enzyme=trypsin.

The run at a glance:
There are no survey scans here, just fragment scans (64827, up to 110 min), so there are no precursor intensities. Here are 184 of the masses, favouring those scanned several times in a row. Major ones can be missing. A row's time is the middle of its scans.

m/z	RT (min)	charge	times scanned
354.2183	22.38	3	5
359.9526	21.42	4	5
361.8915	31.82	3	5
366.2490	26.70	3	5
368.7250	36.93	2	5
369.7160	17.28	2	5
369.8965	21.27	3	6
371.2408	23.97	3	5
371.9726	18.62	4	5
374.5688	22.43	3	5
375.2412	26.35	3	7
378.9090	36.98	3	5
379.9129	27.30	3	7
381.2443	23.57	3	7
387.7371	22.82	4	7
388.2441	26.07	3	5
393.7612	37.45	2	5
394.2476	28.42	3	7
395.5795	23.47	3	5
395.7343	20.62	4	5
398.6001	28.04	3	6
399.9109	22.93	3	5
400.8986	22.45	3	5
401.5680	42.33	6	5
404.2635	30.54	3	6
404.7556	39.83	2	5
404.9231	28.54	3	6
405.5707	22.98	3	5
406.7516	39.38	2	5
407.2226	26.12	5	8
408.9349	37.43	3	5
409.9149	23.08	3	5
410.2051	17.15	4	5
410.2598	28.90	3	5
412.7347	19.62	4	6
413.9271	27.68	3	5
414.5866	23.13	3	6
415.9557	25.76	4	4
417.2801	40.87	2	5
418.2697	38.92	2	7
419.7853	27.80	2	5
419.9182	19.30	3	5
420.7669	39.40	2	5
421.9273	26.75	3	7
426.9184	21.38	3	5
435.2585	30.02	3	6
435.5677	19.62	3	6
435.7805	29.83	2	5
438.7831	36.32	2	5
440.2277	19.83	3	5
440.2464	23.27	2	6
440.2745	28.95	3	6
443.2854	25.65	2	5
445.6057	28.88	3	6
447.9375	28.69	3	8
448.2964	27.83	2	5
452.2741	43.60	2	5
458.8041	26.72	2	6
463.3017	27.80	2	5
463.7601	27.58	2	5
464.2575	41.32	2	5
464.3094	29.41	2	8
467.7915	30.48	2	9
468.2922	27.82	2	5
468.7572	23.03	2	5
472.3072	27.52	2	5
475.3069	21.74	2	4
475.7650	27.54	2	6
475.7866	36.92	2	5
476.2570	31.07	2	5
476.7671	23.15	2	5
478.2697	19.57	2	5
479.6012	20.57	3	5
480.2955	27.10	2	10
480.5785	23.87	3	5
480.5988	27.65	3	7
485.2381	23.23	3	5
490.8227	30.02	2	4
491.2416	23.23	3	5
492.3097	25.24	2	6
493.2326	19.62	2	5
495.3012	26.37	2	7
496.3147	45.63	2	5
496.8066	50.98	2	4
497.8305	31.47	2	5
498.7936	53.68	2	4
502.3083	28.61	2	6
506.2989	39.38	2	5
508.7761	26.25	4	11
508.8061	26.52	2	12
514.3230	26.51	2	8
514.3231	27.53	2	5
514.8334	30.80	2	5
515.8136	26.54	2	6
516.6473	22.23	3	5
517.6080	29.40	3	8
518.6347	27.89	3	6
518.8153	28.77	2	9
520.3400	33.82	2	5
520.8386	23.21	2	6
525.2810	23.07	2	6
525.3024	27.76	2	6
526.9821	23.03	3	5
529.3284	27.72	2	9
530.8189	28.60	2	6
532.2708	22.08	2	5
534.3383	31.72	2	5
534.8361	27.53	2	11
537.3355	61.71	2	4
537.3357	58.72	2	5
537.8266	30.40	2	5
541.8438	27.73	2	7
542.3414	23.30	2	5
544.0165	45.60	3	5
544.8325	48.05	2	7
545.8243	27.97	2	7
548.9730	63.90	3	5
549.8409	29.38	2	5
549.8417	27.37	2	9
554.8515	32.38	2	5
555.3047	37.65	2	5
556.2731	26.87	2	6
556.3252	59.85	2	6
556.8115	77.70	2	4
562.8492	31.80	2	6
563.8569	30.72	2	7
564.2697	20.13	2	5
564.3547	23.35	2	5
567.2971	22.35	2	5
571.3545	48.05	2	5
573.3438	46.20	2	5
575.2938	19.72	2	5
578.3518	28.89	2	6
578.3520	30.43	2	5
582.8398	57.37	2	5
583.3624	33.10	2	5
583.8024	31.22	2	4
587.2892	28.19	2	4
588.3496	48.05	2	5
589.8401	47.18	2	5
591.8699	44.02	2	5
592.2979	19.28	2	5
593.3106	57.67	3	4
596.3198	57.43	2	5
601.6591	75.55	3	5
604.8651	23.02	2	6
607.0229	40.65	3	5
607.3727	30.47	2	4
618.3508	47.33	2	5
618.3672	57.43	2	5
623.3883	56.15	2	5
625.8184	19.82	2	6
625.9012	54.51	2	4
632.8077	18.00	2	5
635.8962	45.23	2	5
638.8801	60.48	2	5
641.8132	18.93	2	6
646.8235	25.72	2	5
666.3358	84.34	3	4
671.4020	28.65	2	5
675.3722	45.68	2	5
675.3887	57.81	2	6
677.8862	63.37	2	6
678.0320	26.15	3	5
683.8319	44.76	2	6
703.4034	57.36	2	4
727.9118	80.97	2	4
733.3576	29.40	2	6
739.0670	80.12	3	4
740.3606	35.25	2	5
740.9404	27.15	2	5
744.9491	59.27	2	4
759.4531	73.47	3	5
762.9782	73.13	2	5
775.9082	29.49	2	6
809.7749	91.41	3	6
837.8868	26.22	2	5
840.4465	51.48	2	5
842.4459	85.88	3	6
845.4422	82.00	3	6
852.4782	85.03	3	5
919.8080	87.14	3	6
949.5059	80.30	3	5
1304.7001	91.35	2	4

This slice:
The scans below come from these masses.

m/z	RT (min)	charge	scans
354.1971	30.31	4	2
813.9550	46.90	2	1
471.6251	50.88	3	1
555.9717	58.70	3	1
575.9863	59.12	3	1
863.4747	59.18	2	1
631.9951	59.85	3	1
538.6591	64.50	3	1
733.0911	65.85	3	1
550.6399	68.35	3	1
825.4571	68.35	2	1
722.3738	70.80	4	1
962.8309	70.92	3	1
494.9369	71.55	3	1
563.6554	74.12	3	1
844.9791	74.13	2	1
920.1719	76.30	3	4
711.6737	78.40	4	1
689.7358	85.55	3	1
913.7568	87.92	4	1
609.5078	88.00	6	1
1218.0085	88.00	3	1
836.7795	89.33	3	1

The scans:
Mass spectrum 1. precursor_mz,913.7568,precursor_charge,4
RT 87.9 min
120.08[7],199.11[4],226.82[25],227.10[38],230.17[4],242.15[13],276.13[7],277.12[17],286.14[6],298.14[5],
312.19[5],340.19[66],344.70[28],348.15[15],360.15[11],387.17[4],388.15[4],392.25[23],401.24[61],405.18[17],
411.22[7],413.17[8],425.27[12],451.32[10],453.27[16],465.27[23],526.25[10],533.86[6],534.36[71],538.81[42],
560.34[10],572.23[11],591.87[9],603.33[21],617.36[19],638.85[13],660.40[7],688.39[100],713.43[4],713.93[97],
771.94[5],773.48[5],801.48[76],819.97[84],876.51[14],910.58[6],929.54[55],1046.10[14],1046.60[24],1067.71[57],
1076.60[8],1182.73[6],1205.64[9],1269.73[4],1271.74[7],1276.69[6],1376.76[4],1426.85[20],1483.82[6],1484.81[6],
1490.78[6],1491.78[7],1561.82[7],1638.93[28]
Proposed peptide: [TMTpro]-SPAGAIQFEAVDAPEIIPDPFDPSK[TMTpro]K[TMTpro] (99%)
Explained peaks:
120.08  imm. F
199.11  internal PE-28
227.10  internal PE
242.15  internal IQ
276.13  internal QF
277.12  internal FE
286.14  internal AVD
298.14  internal APE
340.19  internal PEI
348.15  internal FEA
360.15  internal DPF
387.17  internal QFE-18
392.25  b1
405.18  internal QFE
411.22  internal APEI
413.17  internal DAPE
451.32  y1
453.27  internal PEII
534.36  y4^2
560.34  b3
572.23  internal PDPFD
591.87  y5^2
617.36  b4
660.40  a5
688.39  b5
713.93  y7^2
773.48  a6
801.48  b6
819.97  y9^2
876.51  y10^2
929.54  b7
1046.10  y13^2
1046.60  y13^2 iso1
1067.71  y4
1076.60  b8
1182.73  y5
1205.64  b9
1276.69  b10
1426.85  y7
1490.78  b12
1491.78  b12 iso1
1561.82  b13
1638.93  y9

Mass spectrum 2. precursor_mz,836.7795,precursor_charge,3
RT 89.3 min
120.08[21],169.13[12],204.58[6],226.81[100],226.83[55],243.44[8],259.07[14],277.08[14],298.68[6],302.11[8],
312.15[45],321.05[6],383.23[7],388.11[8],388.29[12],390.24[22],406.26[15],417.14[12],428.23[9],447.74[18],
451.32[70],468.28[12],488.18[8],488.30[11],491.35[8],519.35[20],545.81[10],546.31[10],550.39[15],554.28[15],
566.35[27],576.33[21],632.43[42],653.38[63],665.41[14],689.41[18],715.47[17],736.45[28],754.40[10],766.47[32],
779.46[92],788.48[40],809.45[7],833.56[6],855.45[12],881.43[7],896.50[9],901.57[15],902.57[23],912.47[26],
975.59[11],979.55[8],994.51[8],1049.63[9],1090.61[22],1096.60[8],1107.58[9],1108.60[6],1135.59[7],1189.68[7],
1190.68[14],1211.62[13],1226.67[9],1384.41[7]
Proposed peptide: [TMTpro]-AQSYTGLADWDFIADVK[TMTpro] (99%)
Explained peaks:
120.08  imm. F
451.32  y1
550.39  y2
665.41  y3
736.45  y4
754.40  b4
855.45  b5
912.47  b6
1096.60  b8
1211.62  b9
Another precursor seems to contribute: [TMTpro]-TIIM[Oxidation]PVDVFEM[Oxidation]ELSDK[TMTpro] (3+, m/z 836.45): b2 519.35, y2 566.35, b3 632.43, y3 653.38, y4 766.47, b4 779.46, b6 975.59, b7 1090.61, b8 1189.68

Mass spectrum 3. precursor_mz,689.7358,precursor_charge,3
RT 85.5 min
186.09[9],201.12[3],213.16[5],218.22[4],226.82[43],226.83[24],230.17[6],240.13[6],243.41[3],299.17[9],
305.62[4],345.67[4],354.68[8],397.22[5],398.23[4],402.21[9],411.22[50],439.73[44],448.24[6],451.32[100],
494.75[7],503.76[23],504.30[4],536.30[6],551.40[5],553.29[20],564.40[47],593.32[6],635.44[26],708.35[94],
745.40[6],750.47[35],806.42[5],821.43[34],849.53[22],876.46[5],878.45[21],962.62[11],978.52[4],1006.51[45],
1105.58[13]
Proposed peptide: [TMTpro]-SGSGDLGQVLVDAIK[TMTpro] (99%)
Explained peaks:
186.09  internal GQ
213.16  internal VL
299.17  internal LGQ
451.32  y1
536.30  b3
564.40  y2
593.32  b4
635.44  y3
708.35  b5
750.47  y4
821.43  b6
849.53  y5
878.45  b7
962.62  y6
978.52  a8
1006.51  b8
1105.58  b9

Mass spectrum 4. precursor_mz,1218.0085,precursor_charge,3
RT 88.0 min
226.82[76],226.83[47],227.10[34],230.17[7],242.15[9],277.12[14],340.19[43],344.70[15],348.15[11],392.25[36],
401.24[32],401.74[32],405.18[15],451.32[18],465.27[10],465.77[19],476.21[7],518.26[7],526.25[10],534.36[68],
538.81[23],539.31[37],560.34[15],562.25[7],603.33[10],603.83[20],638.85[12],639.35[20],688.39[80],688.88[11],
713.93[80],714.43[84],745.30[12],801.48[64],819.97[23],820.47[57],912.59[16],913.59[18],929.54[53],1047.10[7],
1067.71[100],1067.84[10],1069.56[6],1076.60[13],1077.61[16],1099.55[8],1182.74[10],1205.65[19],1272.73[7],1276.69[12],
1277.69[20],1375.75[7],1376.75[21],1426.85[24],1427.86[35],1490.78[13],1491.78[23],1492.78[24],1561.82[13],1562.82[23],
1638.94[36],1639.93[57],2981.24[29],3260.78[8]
Same neutral mass as scan 1, in a different charge state and at about the same time. Recurring here: that scan's y1, y4, y4^2, y5, y7, y7^2, y9 and y9^2.
Proposed peptide: [TMTpro]-SPAGAIQFEAVDAPEIIPDPFDPSK[TMTpro]K[TMTpro] (99%)
Explained peaks:
227.10  internal PE
242.15  internal IQ
277.12  internal FE
340.19  internal PEI
348.15  internal FEA
392.25  b1
405.18  internal QFE
451.32  y1
476.21  internal QFEA
518.26  internal IQFE
534.36  y4^2
560.34  b3
688.39  b5
713.93  y7^2
714.43  y7^2 iso1
801.48  b6
819.97  y9^2
929.54  b7
1067.71  y4
1076.60  b8
1077.61  b8 iso1
1182.74  y5
1205.65  b9
1276.69  b10
1375.75  b11
1426.85  y7
1427.86  y7 iso1
1490.78  b12
1561.82  b13
1562.82  b13 iso1
1638.94  y9
1639.93  y9 iso1
3260.78  y25

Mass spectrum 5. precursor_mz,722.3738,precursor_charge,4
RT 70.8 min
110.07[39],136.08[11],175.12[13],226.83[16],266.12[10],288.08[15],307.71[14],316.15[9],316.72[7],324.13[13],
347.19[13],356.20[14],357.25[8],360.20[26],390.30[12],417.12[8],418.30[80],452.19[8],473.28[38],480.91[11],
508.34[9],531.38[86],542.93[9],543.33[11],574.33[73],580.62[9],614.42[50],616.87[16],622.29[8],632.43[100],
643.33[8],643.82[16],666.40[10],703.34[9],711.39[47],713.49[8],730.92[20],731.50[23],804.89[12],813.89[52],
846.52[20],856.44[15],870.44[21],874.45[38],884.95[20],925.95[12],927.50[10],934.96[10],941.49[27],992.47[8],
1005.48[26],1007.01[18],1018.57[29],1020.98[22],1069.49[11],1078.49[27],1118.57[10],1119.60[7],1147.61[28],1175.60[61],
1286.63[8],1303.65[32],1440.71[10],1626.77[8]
Proposed peptide: [TMTpro]-IITVDGDEIGEHQGLMYHTLGQR (99%)
Explained peaks:
110.07  imm. H
136.08  imm. Y
175.12  y1
266.12  internal HQ
288.08  internal DGD
316.15  internal TVD
324.13  internal GEH
347.19  y6-18^2
356.20  y6^2
360.20  y3
390.30  a1
417.12  internal DGDE
418.30  b1
452.19  internal GEHQ
473.28  y4
480.91  y12^3
531.38  b2
542.93  y14^3
574.33  y5
580.62  y15^3
614.42  b3-18
632.43  b3
643.33  y11-18^2
643.82  y11-17^2
711.39  y6
713.49  b4-18
731.50  b4
804.89  y14-18^2
813.89  y14^2
846.52  b5
856.44  b13^2
870.44  y15^2
874.45  y7
884.95  b14^2
925.95  y16-18^2
934.96  y16^2
941.49  b15^2
992.47  y17^2
1005.48  y8
1007.01  b16^2
1018.57  b7
1020.98  y18^2
1069.49  y19-18^2
1078.49  y19^2
1118.57  y9
1147.61  b8
1175.60  y10
1286.63  y11-17
1303.65  y11
1440.71  y12
1626.77  y14

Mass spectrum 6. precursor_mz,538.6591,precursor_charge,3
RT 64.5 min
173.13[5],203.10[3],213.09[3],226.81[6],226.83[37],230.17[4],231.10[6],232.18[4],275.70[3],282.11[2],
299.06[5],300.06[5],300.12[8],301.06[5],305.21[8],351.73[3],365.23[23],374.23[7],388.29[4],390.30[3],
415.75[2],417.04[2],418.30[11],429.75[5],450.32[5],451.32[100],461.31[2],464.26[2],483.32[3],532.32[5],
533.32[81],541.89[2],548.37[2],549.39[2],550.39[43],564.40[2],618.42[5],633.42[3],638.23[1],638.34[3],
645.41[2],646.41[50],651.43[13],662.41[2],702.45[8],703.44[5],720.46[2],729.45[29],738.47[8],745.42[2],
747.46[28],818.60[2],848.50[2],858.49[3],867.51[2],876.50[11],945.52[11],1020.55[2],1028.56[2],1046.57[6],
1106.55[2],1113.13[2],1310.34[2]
Proposed peptide: [TMTpro]-LDITESTVK[TMTpro] (99%)
Explained peaks:
203.10  internal TE-28
213.09  internal TE-18
231.10  internal TE
275.70  y2^2
305.21  cleaved tag
390.30  a1
418.30  b1
451.32  y1
532.32  y7-18^2
533.32  b2
550.39  y2
618.42  a3
633.42  y3-18
646.41  b3
651.43  y3
720.46  y4-18
729.45  b4-18
738.47  y4
747.46  b4
848.50  a5
858.49  b5-18
867.51  y5
876.50  b5
945.52  b6-18
1046.57  b7-18

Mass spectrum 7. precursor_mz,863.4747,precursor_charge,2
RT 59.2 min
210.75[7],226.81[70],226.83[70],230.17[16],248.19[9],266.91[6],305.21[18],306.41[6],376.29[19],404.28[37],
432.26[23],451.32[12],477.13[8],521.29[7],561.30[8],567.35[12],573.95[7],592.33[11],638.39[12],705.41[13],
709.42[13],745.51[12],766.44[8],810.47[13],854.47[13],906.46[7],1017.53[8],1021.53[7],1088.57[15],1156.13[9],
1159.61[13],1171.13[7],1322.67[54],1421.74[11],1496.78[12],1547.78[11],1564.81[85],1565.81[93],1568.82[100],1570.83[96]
Proposed peptide: [TMTpro]-VYAATLNQEGSLR (99%)
Explained peaks:
305.21  cleaved tag
376.29  a1
404.28  b1
432.26  y4
561.30  y5
567.35  b2
638.39  b3
709.42  b4
810.47  b5
854.47  parent-18^2
1017.53  y9
1088.57  y10
1159.61  y11
1322.67  y12
1421.74  b11-17

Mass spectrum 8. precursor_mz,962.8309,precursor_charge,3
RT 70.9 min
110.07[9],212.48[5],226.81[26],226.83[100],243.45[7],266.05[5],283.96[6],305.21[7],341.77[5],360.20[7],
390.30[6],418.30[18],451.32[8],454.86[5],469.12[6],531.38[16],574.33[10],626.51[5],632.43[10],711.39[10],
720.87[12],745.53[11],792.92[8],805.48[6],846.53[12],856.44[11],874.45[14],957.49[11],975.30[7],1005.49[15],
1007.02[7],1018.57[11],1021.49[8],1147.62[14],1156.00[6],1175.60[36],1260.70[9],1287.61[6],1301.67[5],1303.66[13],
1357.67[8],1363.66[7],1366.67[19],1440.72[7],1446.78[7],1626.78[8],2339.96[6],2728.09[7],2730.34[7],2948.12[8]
Same neutral mass as scan 5, in a different charge state and at about the same time. Recurring here: scan 5's y5, y6, y7, y8, y10, y11, y12 and y14.
Proposed peptide: [TMTpro]-IITVDGDEIGEHQGLMYHTLGQR (99%)
Explained peaks:
110.07  imm. H
305.21  cleaved tag
360.20  y3
390.30  a1
418.30  b1
531.38  b2
574.33  y5
632.43  b3
711.39  y6
720.87  y12^2
846.53  b5
856.44  b13^2
874.45  y7
1005.49  y8
1007.02  b16^2
1018.57  b7
1147.62  b8
1175.60  y10
1260.70  b9
1303.66  y11
1440.72  y12
1446.78  b11
1626.78  y14

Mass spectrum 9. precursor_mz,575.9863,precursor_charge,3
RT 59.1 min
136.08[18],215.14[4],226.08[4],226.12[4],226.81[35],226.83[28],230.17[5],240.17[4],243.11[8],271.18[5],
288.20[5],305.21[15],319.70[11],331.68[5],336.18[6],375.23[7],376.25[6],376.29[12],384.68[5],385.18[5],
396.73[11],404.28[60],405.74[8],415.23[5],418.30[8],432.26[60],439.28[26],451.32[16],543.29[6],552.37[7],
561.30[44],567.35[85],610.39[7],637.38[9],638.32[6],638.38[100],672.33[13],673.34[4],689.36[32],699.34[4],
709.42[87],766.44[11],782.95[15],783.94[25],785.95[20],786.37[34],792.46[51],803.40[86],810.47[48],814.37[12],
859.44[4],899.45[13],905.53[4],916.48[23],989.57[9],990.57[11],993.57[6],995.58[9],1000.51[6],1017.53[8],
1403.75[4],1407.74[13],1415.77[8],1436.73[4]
The same neutral mass as scan 7, at another charge and at about the same time. Shared peaks include scan 7's b1, b2, b3, b4, b5, y4, y5 and y9.
Proposed peptide: [TMTpro]-VYAATLNQEGSLR (99%)
Explained peaks:
136.08  imm. Y
215.14  internal TL
243.11  internal NQ
271.18  y2-17
288.20  y2
305.21  cleaved tag
336.18  y6-18^2
375.23  y3
376.29  a1
404.28  b1
415.23  y4-17
432.26  y4
543.29  y5-18
561.30  y5
567.35  b2
610.39  a3
638.38  b3
672.33  y6-17
689.36  y6
709.42  b4
786.37  y7-17
792.46  b5-18
803.40  y7
810.47  b5
899.45  y8-17
905.53  b6-18
916.48  y8
1000.51  y9-17
1017.53  y9

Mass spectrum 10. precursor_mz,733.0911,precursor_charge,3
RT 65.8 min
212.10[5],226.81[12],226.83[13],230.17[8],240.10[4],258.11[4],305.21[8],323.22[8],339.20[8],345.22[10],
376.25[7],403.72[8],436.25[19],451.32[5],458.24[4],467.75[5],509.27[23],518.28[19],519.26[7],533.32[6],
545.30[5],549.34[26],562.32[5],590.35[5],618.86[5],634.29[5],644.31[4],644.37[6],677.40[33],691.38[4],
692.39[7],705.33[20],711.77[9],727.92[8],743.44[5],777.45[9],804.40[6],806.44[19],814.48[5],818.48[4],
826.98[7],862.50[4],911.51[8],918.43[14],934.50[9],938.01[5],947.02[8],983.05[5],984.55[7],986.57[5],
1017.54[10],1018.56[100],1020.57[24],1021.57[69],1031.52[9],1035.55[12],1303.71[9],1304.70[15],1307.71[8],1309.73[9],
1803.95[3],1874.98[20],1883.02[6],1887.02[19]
Proposed peptide: [TMTpro]-AGEQGK[TMTpro]GFAVVAEAVR (99%)
Explained peaks:
305.21  cleaved tag
345.22  y3
376.25  b1
545.30  y5
562.32  b3
590.35  b6^2
618.86  b7^2
644.37  y6
692.39  b8^2
727.92  b9^2
743.44  y7
777.45  b10^2
814.48  y8
818.48  y13^2
826.98  b11^2
862.50  b12^2
911.51  y15^2
1018.56  y10

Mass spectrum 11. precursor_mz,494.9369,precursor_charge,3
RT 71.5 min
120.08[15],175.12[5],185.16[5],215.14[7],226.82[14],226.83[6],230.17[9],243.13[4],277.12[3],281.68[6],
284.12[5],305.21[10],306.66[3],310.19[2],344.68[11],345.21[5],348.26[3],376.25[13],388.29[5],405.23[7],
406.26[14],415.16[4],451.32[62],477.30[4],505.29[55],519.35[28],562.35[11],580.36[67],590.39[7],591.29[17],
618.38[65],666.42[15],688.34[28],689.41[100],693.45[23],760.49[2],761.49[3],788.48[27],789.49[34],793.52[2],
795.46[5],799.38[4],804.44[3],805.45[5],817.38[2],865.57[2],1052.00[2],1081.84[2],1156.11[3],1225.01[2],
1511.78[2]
Proposed peptide: [TMTpro]-TLFEPGEMVR (99%)
Explained peaks:
120.08  imm. F
175.12  y1
284.12  internal EPG
305.21  cleaved tag
344.68  y6^2
405.23  y3
406.26  b1
415.16  internal PGEM
519.35  b2
591.29  y5
666.42  b3
688.34  y6
795.46  b4
799.38  y7-18
817.38  y7
Another precursor seems to contribute: [TMTpro]-AELAVLEK[TMTpro] (3+, m/z 494.31): y1 451.32, b2 505.29, y2 580.36, b3 618.38, b4 689.41, y3 693.45, b5 788.48

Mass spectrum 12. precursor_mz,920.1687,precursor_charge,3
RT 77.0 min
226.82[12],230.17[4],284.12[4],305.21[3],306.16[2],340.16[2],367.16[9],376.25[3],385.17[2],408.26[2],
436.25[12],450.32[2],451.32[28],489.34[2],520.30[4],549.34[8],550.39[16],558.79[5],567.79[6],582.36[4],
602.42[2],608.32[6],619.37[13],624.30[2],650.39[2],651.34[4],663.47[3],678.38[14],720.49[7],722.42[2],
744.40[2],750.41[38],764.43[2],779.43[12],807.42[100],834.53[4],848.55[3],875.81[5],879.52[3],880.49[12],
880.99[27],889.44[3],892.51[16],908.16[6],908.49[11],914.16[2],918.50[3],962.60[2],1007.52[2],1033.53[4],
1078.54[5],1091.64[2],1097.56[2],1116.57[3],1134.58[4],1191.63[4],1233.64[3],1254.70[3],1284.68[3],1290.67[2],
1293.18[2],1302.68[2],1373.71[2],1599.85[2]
Proposed peptide: [TMTpro]-SQVMPADTVGTLYEQNGLVK[TMTpro] (99%)
Explained peaks:
284.12  internal PAD
305.21  cleaved tag
385.17  internal PADT
451.32  y1
520.30  b2
550.39  y2
619.37  b3
663.47  y3
720.49  y4
722.42  a4
750.41  b4
834.53  y5
914.16  parent-18^3
918.50  b6
962.60  y6
1033.53  b7
1091.64  y7
1116.57  b8-18
1134.58  b8
1233.64  b9
1254.70  y8
1290.67  b10
1373.71  b11-18

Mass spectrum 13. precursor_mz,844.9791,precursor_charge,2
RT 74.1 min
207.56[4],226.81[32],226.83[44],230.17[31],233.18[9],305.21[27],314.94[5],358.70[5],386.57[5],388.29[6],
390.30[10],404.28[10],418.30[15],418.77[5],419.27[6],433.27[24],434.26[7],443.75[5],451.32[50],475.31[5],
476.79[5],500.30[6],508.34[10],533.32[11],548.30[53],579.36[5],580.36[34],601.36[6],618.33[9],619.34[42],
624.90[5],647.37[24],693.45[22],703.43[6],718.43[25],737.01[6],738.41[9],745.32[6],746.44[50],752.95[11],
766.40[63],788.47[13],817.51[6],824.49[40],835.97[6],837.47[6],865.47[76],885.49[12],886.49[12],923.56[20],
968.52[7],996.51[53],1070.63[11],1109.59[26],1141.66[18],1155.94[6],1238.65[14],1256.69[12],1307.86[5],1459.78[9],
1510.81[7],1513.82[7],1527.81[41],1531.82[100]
Proposed peptide: [TMTpro]-QDAFVMIEK[TMTpro] (99%)
Explained peaks:
305.21  cleaved tag
433.27  b1
451.32  y1
548.30  b2
580.36  y2
619.34  b3
693.45  y3
738.41  a4
766.40  b4
824.49  y4
835.97  parent-18^2
865.47  b5
923.56  y5
968.52  a6
996.51  b6
1070.63  y6
1109.59  b7
1141.66  y7
1238.65  b8
1256.69  y8

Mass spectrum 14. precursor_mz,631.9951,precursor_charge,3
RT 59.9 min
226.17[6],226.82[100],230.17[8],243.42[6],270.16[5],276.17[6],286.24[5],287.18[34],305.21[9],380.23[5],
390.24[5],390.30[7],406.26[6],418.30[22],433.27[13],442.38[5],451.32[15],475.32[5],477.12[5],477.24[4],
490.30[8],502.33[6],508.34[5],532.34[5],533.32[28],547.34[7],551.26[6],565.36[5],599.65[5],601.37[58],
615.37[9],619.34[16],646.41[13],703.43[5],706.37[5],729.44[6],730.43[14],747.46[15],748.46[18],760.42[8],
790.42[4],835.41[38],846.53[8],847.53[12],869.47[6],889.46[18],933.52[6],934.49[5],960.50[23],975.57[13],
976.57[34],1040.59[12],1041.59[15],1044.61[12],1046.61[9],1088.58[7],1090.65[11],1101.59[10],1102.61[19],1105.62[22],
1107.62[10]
Proposed peptide: [TMTpro]-QGESEVAEEELLTR (98%)
Explained peaks:
276.17  y2
305.21  cleaved tag
433.27  b1
490.30  b2
502.33  y4
619.34  b3
706.37  b4
760.42  y6
835.41  b5
889.46  y7
934.49  b6
960.50  y8

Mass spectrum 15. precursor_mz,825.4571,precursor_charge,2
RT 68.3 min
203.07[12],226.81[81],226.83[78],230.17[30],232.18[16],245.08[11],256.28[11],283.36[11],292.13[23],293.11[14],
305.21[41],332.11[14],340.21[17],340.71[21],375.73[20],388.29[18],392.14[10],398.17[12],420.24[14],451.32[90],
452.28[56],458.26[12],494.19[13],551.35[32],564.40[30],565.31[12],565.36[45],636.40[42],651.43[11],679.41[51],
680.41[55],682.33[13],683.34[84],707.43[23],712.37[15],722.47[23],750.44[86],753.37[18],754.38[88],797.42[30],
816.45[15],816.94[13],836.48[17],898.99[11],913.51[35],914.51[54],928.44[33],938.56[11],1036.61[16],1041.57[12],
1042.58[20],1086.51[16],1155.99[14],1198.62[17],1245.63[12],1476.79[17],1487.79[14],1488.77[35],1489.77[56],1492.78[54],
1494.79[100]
Proposed peptide: [TMTpro]-FMETDASLK[TMTpro] (99%)
Explained peaks:
305.21  cleaved tag
451.32  y1
452.28  b1
564.40  y2
565.31  b2-18
651.43  y3
712.37  b3
722.47  y4
816.45  parent-18^2
816.94  parent-17^2
928.44  b5
938.56  y6
1086.51  b7
1198.62  y8
Another precursor seems to contribute: [TMTpro]-FVQAYQSDEVYEAANK[TMTpro] (3+, m/z 824.09): b2 551.35, y2 565.36, y3 636.40, b3 679.41, y4 707.43, b4 750.44, y5 836.48, b5 913.51, b6 1041.57

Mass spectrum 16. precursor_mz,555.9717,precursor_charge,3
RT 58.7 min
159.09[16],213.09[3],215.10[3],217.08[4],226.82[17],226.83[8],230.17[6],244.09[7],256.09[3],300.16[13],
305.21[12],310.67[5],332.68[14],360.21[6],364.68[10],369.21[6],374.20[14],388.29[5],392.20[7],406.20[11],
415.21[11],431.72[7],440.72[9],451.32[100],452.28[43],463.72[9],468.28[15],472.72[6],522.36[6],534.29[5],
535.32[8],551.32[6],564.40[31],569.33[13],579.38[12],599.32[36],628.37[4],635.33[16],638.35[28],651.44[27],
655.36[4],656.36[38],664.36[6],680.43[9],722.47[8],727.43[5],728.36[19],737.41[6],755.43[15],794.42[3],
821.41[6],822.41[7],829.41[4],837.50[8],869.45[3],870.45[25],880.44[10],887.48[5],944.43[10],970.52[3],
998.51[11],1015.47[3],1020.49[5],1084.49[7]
Compared with scan 15, this peptide measures about 15.99 Da heavier. The peaks in common include scan 15's b1, y1, y2, y3 and y4. Shifted by that mass: scan 15's b3 to 728.36, b5 to 944.43.
Proposed peptide: [TMTpro]-FM[Oxidation]ETDASLK[TMTpro] (99%)
Explained peaks:
305.21  cleaved tag
451.32  y1
452.28  b1
535.32  b2-64
564.40  y2
599.32  b2
651.44  y3
664.36  b3-64
722.47  y4
728.36  b3
829.41  b4
837.50  y5
880.44  b5-64
944.43  b5
1015.47  b6
1084.49  b7-18
Another precursor seems to contribute: [TMTpro]-DNTWYTGAK[TMTpro] (3+, m/z 555.30): y2 522.36, b2 534.29, y3 579.38, b3 635.33, y4 680.43, b4 821.41

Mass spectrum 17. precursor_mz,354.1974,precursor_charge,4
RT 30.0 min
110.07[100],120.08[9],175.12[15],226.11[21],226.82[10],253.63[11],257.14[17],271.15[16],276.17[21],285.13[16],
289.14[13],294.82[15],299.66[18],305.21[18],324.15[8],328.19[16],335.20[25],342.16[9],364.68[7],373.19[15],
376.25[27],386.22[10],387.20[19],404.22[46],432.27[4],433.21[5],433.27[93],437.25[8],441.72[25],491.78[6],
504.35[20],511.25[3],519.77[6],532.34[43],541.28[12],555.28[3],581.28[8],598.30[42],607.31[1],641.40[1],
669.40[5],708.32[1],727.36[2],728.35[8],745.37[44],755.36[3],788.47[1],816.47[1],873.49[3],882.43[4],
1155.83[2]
Proposed peptide: [TMTpro]-AGVHFGHQTR (99%)
Explained peaks:
110.07  imm. H
120.08  imm. F
175.12  y1
257.14  internal HF-28
271.15  y4^2
276.17  y2
285.13  internal HF
294.82  y7^3
299.66  y5^2
305.21  cleaved tag
335.20  b4^2
342.16  internal HFG
364.68  y6-17^2
373.19  y6^2
376.25  b1
386.22  y3-18
387.20  y3-17
404.22  y3
433.21  y7-17^2
433.27  b2
437.25  b6^2
441.72  y7^2
504.35  a3
511.25  y9-17^2
519.77  y9^2
532.34  b3
541.28  y4
581.28  y5-17
598.30  y5
641.40  a4
669.40  b4
727.36  y6-18
728.35  y6-17
745.37  y6
788.47  a5
816.47  b5
873.49  b6
882.43  y7

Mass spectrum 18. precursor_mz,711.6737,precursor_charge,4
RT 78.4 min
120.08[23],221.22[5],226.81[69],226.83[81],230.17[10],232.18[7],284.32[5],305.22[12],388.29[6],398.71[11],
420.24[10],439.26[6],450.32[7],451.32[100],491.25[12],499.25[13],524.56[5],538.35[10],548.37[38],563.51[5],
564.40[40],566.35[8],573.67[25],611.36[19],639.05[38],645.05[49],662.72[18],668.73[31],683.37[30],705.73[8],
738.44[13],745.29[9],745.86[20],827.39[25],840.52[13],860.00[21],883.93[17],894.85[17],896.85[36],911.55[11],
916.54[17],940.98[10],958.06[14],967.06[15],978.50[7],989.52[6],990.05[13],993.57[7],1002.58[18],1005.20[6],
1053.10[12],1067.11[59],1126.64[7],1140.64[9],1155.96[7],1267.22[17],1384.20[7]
Proposed peptide: [TMTpro]-K[TMTpro]VEERELPELTAEFIK[TMTpro] (90%)
Explained peaks:
120.08  imm. F
305.22  cleaved tag
451.32  y1
564.40  y2
573.67  b9^3
611.36  b10^3
645.05  b11^3
668.73  b12^3
738.44  b7-17^2
840.52  y4
860.00  b9^2
911.55  y5
916.54  b10^2
958.06  b11-18^2
967.06  b11^2
993.57  b12-18^2
1002.58  b12^2
1067.11  b13^2
1140.64  b14^2

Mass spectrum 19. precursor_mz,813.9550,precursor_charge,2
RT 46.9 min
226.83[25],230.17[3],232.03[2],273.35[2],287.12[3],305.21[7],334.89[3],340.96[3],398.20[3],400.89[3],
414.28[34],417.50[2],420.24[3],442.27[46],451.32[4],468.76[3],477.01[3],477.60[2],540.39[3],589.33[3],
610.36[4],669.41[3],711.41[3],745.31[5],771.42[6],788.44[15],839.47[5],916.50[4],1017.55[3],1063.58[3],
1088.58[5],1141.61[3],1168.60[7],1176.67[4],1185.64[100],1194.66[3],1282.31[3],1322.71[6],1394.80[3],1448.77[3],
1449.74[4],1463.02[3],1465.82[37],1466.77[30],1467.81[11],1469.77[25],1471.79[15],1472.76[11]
Proposed peptide: [TMTpro]-HPATQPLAGFQR (99%)
Explained peaks:
305.21  cleaved tag
398.20  internal PATQ
414.28  a1
442.27  b1
468.76  b6^2
589.33  b9^2
610.36  b3
711.41  b4
771.42  y7-17
788.44  y7
839.47  b5
916.50  y8
1017.55  y9
1088.58  y10
1168.60  y11-17
1185.64  y11

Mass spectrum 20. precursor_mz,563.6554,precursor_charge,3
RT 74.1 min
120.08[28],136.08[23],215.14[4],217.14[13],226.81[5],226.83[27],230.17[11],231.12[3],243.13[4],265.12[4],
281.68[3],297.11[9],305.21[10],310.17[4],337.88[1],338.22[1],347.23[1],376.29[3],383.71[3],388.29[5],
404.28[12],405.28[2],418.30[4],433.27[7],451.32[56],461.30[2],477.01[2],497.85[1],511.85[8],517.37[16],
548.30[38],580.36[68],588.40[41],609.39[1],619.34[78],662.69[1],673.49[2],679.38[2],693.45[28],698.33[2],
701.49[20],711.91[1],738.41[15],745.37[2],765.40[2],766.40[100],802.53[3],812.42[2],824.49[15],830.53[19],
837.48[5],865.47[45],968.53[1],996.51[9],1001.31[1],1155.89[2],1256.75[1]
The same neutral mass as scan 13, at another charge and at about the same time. Recurring here: scan 13's b3, b4, b5, b6, y1, y2, y3 and y4.
Proposed peptide: [TMTpro]-QDAFVMIEK[TMTpro] (99%)
Explained peaks:
120.08  imm. F
215.14  internal IE-28
231.12  internal VM
243.13  internal IE
281.68  y2-18^2
305.21  cleaved tag
338.22  y3-18^2
347.23  y3^2
405.28  a1
433.27  b1
451.32  y1
548.30  b2
580.36  y2
619.34  b3
693.45  y3
738.41  a4
766.40  b4
824.49  y4
837.48  a5
865.47  b5
996.51  b6

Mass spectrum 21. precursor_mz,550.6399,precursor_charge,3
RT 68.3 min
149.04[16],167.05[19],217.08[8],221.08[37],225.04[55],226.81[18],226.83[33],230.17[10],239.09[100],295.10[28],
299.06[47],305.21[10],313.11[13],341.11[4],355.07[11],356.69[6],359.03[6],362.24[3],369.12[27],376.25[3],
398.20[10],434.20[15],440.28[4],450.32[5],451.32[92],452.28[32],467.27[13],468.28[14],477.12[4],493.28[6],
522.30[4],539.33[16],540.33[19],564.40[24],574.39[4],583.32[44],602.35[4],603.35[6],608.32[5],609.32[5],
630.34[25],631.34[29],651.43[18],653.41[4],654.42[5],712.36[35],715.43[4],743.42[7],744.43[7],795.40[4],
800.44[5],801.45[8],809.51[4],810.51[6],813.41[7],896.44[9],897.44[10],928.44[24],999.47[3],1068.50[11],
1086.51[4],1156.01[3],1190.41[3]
Same neutral mass as scan 15, at another charge and at about the same time. The peaks in common include scan 15's b1, b3, b5, b7, y1, y2 and y3.
Proposed peptide: [TMTpro]-FMETDASLK[TMTpro] (99%)
Explained peaks:
305.21  cleaved tag
451.32  y1
452.28  b1
564.40  y2
583.32  b2
651.43  y3
712.36  b3
795.40  b4-18
813.41  b4
928.44  b5
999.47  b6
1068.50  b7-18
1086.51  b7

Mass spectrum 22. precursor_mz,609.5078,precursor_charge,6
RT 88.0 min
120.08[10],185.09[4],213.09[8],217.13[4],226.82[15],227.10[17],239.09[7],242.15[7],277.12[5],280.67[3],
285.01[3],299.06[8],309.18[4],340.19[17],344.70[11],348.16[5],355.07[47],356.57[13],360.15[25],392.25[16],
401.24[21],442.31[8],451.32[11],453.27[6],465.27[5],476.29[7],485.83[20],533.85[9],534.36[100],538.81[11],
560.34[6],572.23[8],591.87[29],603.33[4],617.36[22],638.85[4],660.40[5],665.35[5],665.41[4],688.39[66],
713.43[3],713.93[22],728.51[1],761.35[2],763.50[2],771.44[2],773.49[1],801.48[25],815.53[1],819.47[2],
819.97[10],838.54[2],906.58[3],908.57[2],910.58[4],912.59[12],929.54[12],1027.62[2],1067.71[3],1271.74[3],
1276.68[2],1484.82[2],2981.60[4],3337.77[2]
Same neutral mass as scan 4, at another charge and at about the same time. Shared peaks include that scan's b6, b7, b10, y1, y4, y4^2, y7^2 and y9^2.
Proposed peptide: [TMTpro]-SPAGAIQFEAVDAPEIIPDPFDPSK[TMTpro]K[TMTpro] (99%)
Explained peaks:
120.08  imm. F
185.09  internal PS
213.09  internal PD
227.10  internal PE
242.15  internal IQ
277.12  internal FE
340.19  internal PEI
348.16  internal FEA
356.57  y4^3
360.15  internal DPF
392.25  b1
442.31  y2^2
451.32  y1
453.27  internal PEII
476.29  y7^3
485.83  y3^2
534.36  y4^2
560.34  b3
572.23  internal PDPFD
591.87  y5^2
617.36  b4
660.40  a5
665.35  internal PEIIPD
665.41  y6^2
688.39  b5
713.93  y7^2
771.44  y8^2
773.49  a6
801.48  b6
819.97  y9^2
929.54  b7
1067.71  y4
1276.68  b10

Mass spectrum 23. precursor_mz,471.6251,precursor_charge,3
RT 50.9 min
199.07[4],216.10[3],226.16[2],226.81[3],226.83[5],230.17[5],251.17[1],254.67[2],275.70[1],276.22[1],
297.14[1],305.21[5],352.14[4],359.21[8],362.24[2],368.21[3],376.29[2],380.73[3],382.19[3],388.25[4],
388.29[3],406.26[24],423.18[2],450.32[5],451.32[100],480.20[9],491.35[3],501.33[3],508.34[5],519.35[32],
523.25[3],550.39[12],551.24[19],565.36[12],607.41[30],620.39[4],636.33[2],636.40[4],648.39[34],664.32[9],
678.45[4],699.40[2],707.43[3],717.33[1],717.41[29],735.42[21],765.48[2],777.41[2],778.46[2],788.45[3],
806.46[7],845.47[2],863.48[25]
Proposed peptide: [TMTpro]-TLESAGVK[TMTpro] (99%)
Explained peaks:
216.10  internal SAG
226.16  y1^2
275.70  y2^2
305.21  cleaved tag
406.26  b1
451.32  y1
491.35  a2
501.33  b2-18
519.35  b2
550.39  y2
607.41  y3
620.39  a3
648.39  b3
678.45  y4
707.43  a4
717.41  b4-18
735.42  b4
765.48  y5
778.46  a5
788.45  b5-18
806.46  b5
845.47  b6-18
863.48  b6

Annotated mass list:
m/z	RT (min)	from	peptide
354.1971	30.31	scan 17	[TMTpro]-AGVHFGHQTR
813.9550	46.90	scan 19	[TMTpro]-HPATQPLAGFQR
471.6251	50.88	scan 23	[TMTpro]-TLESAGVK[TMTpro]
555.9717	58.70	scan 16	[TMTpro]-FM[Oxidation]ETDASLK[TMTpro]
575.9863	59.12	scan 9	[TMTpro]-VYAATLNQEGSLR
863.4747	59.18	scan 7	[TMTpro]-VYAATLNQEGSLR
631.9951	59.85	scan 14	[TMTpro]-QGESEVAEEELLTR
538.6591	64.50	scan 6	[TMTpro]-LDITESTVK[TMTpro]
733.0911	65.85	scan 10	[TMTpro]-AGEQGK[TMTpro]GFAVVAEAVR
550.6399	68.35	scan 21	[TMTpro]-FMETDASLK[TMTpro]
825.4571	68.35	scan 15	[TMTpro]-FMETDASLK[TMTpro]
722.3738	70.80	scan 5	[TMTpro]-IITVDGDEIGEHQGLMYHTLGQR
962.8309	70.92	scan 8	[TMTpro]-IITVDGDEIGEHQGLMYHTLGQR
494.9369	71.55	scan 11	[TMTpro]-TLFEPGEMVR
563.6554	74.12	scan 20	[TMTpro]-QDAFVMIEK[TMTpro]
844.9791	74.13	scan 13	[TMTpro]-QDAFVMIEK[TMTpro]
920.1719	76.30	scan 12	[TMTpro]-SQVMPADTVGTLYEQNGLVK[TMTpro]
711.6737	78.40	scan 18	[TMTpro]-K[TMTpro]VEERELPELTAEFIK[TMTpro]
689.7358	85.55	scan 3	[TMTpro]-SGSGDLGQVLVDAIK[TMTpro]
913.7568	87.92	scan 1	[TMTpro]-SPAGAIQFEAVDAPEIIPDPFDPSK[TMTpro]K[TMTpro]
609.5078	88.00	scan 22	[TMTpro]-SPAGAIQFEAVDAPEIIPDPFDPSK[TMTpro]K[TMTpro]
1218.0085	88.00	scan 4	[TMTpro]-SPAGAIQFEAVDAPEIIPDPFDPSK[TMTpro]K[TMTpro]
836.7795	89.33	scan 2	[TMTpro]-AQSYTGLADWDFIADVK[TMTpro]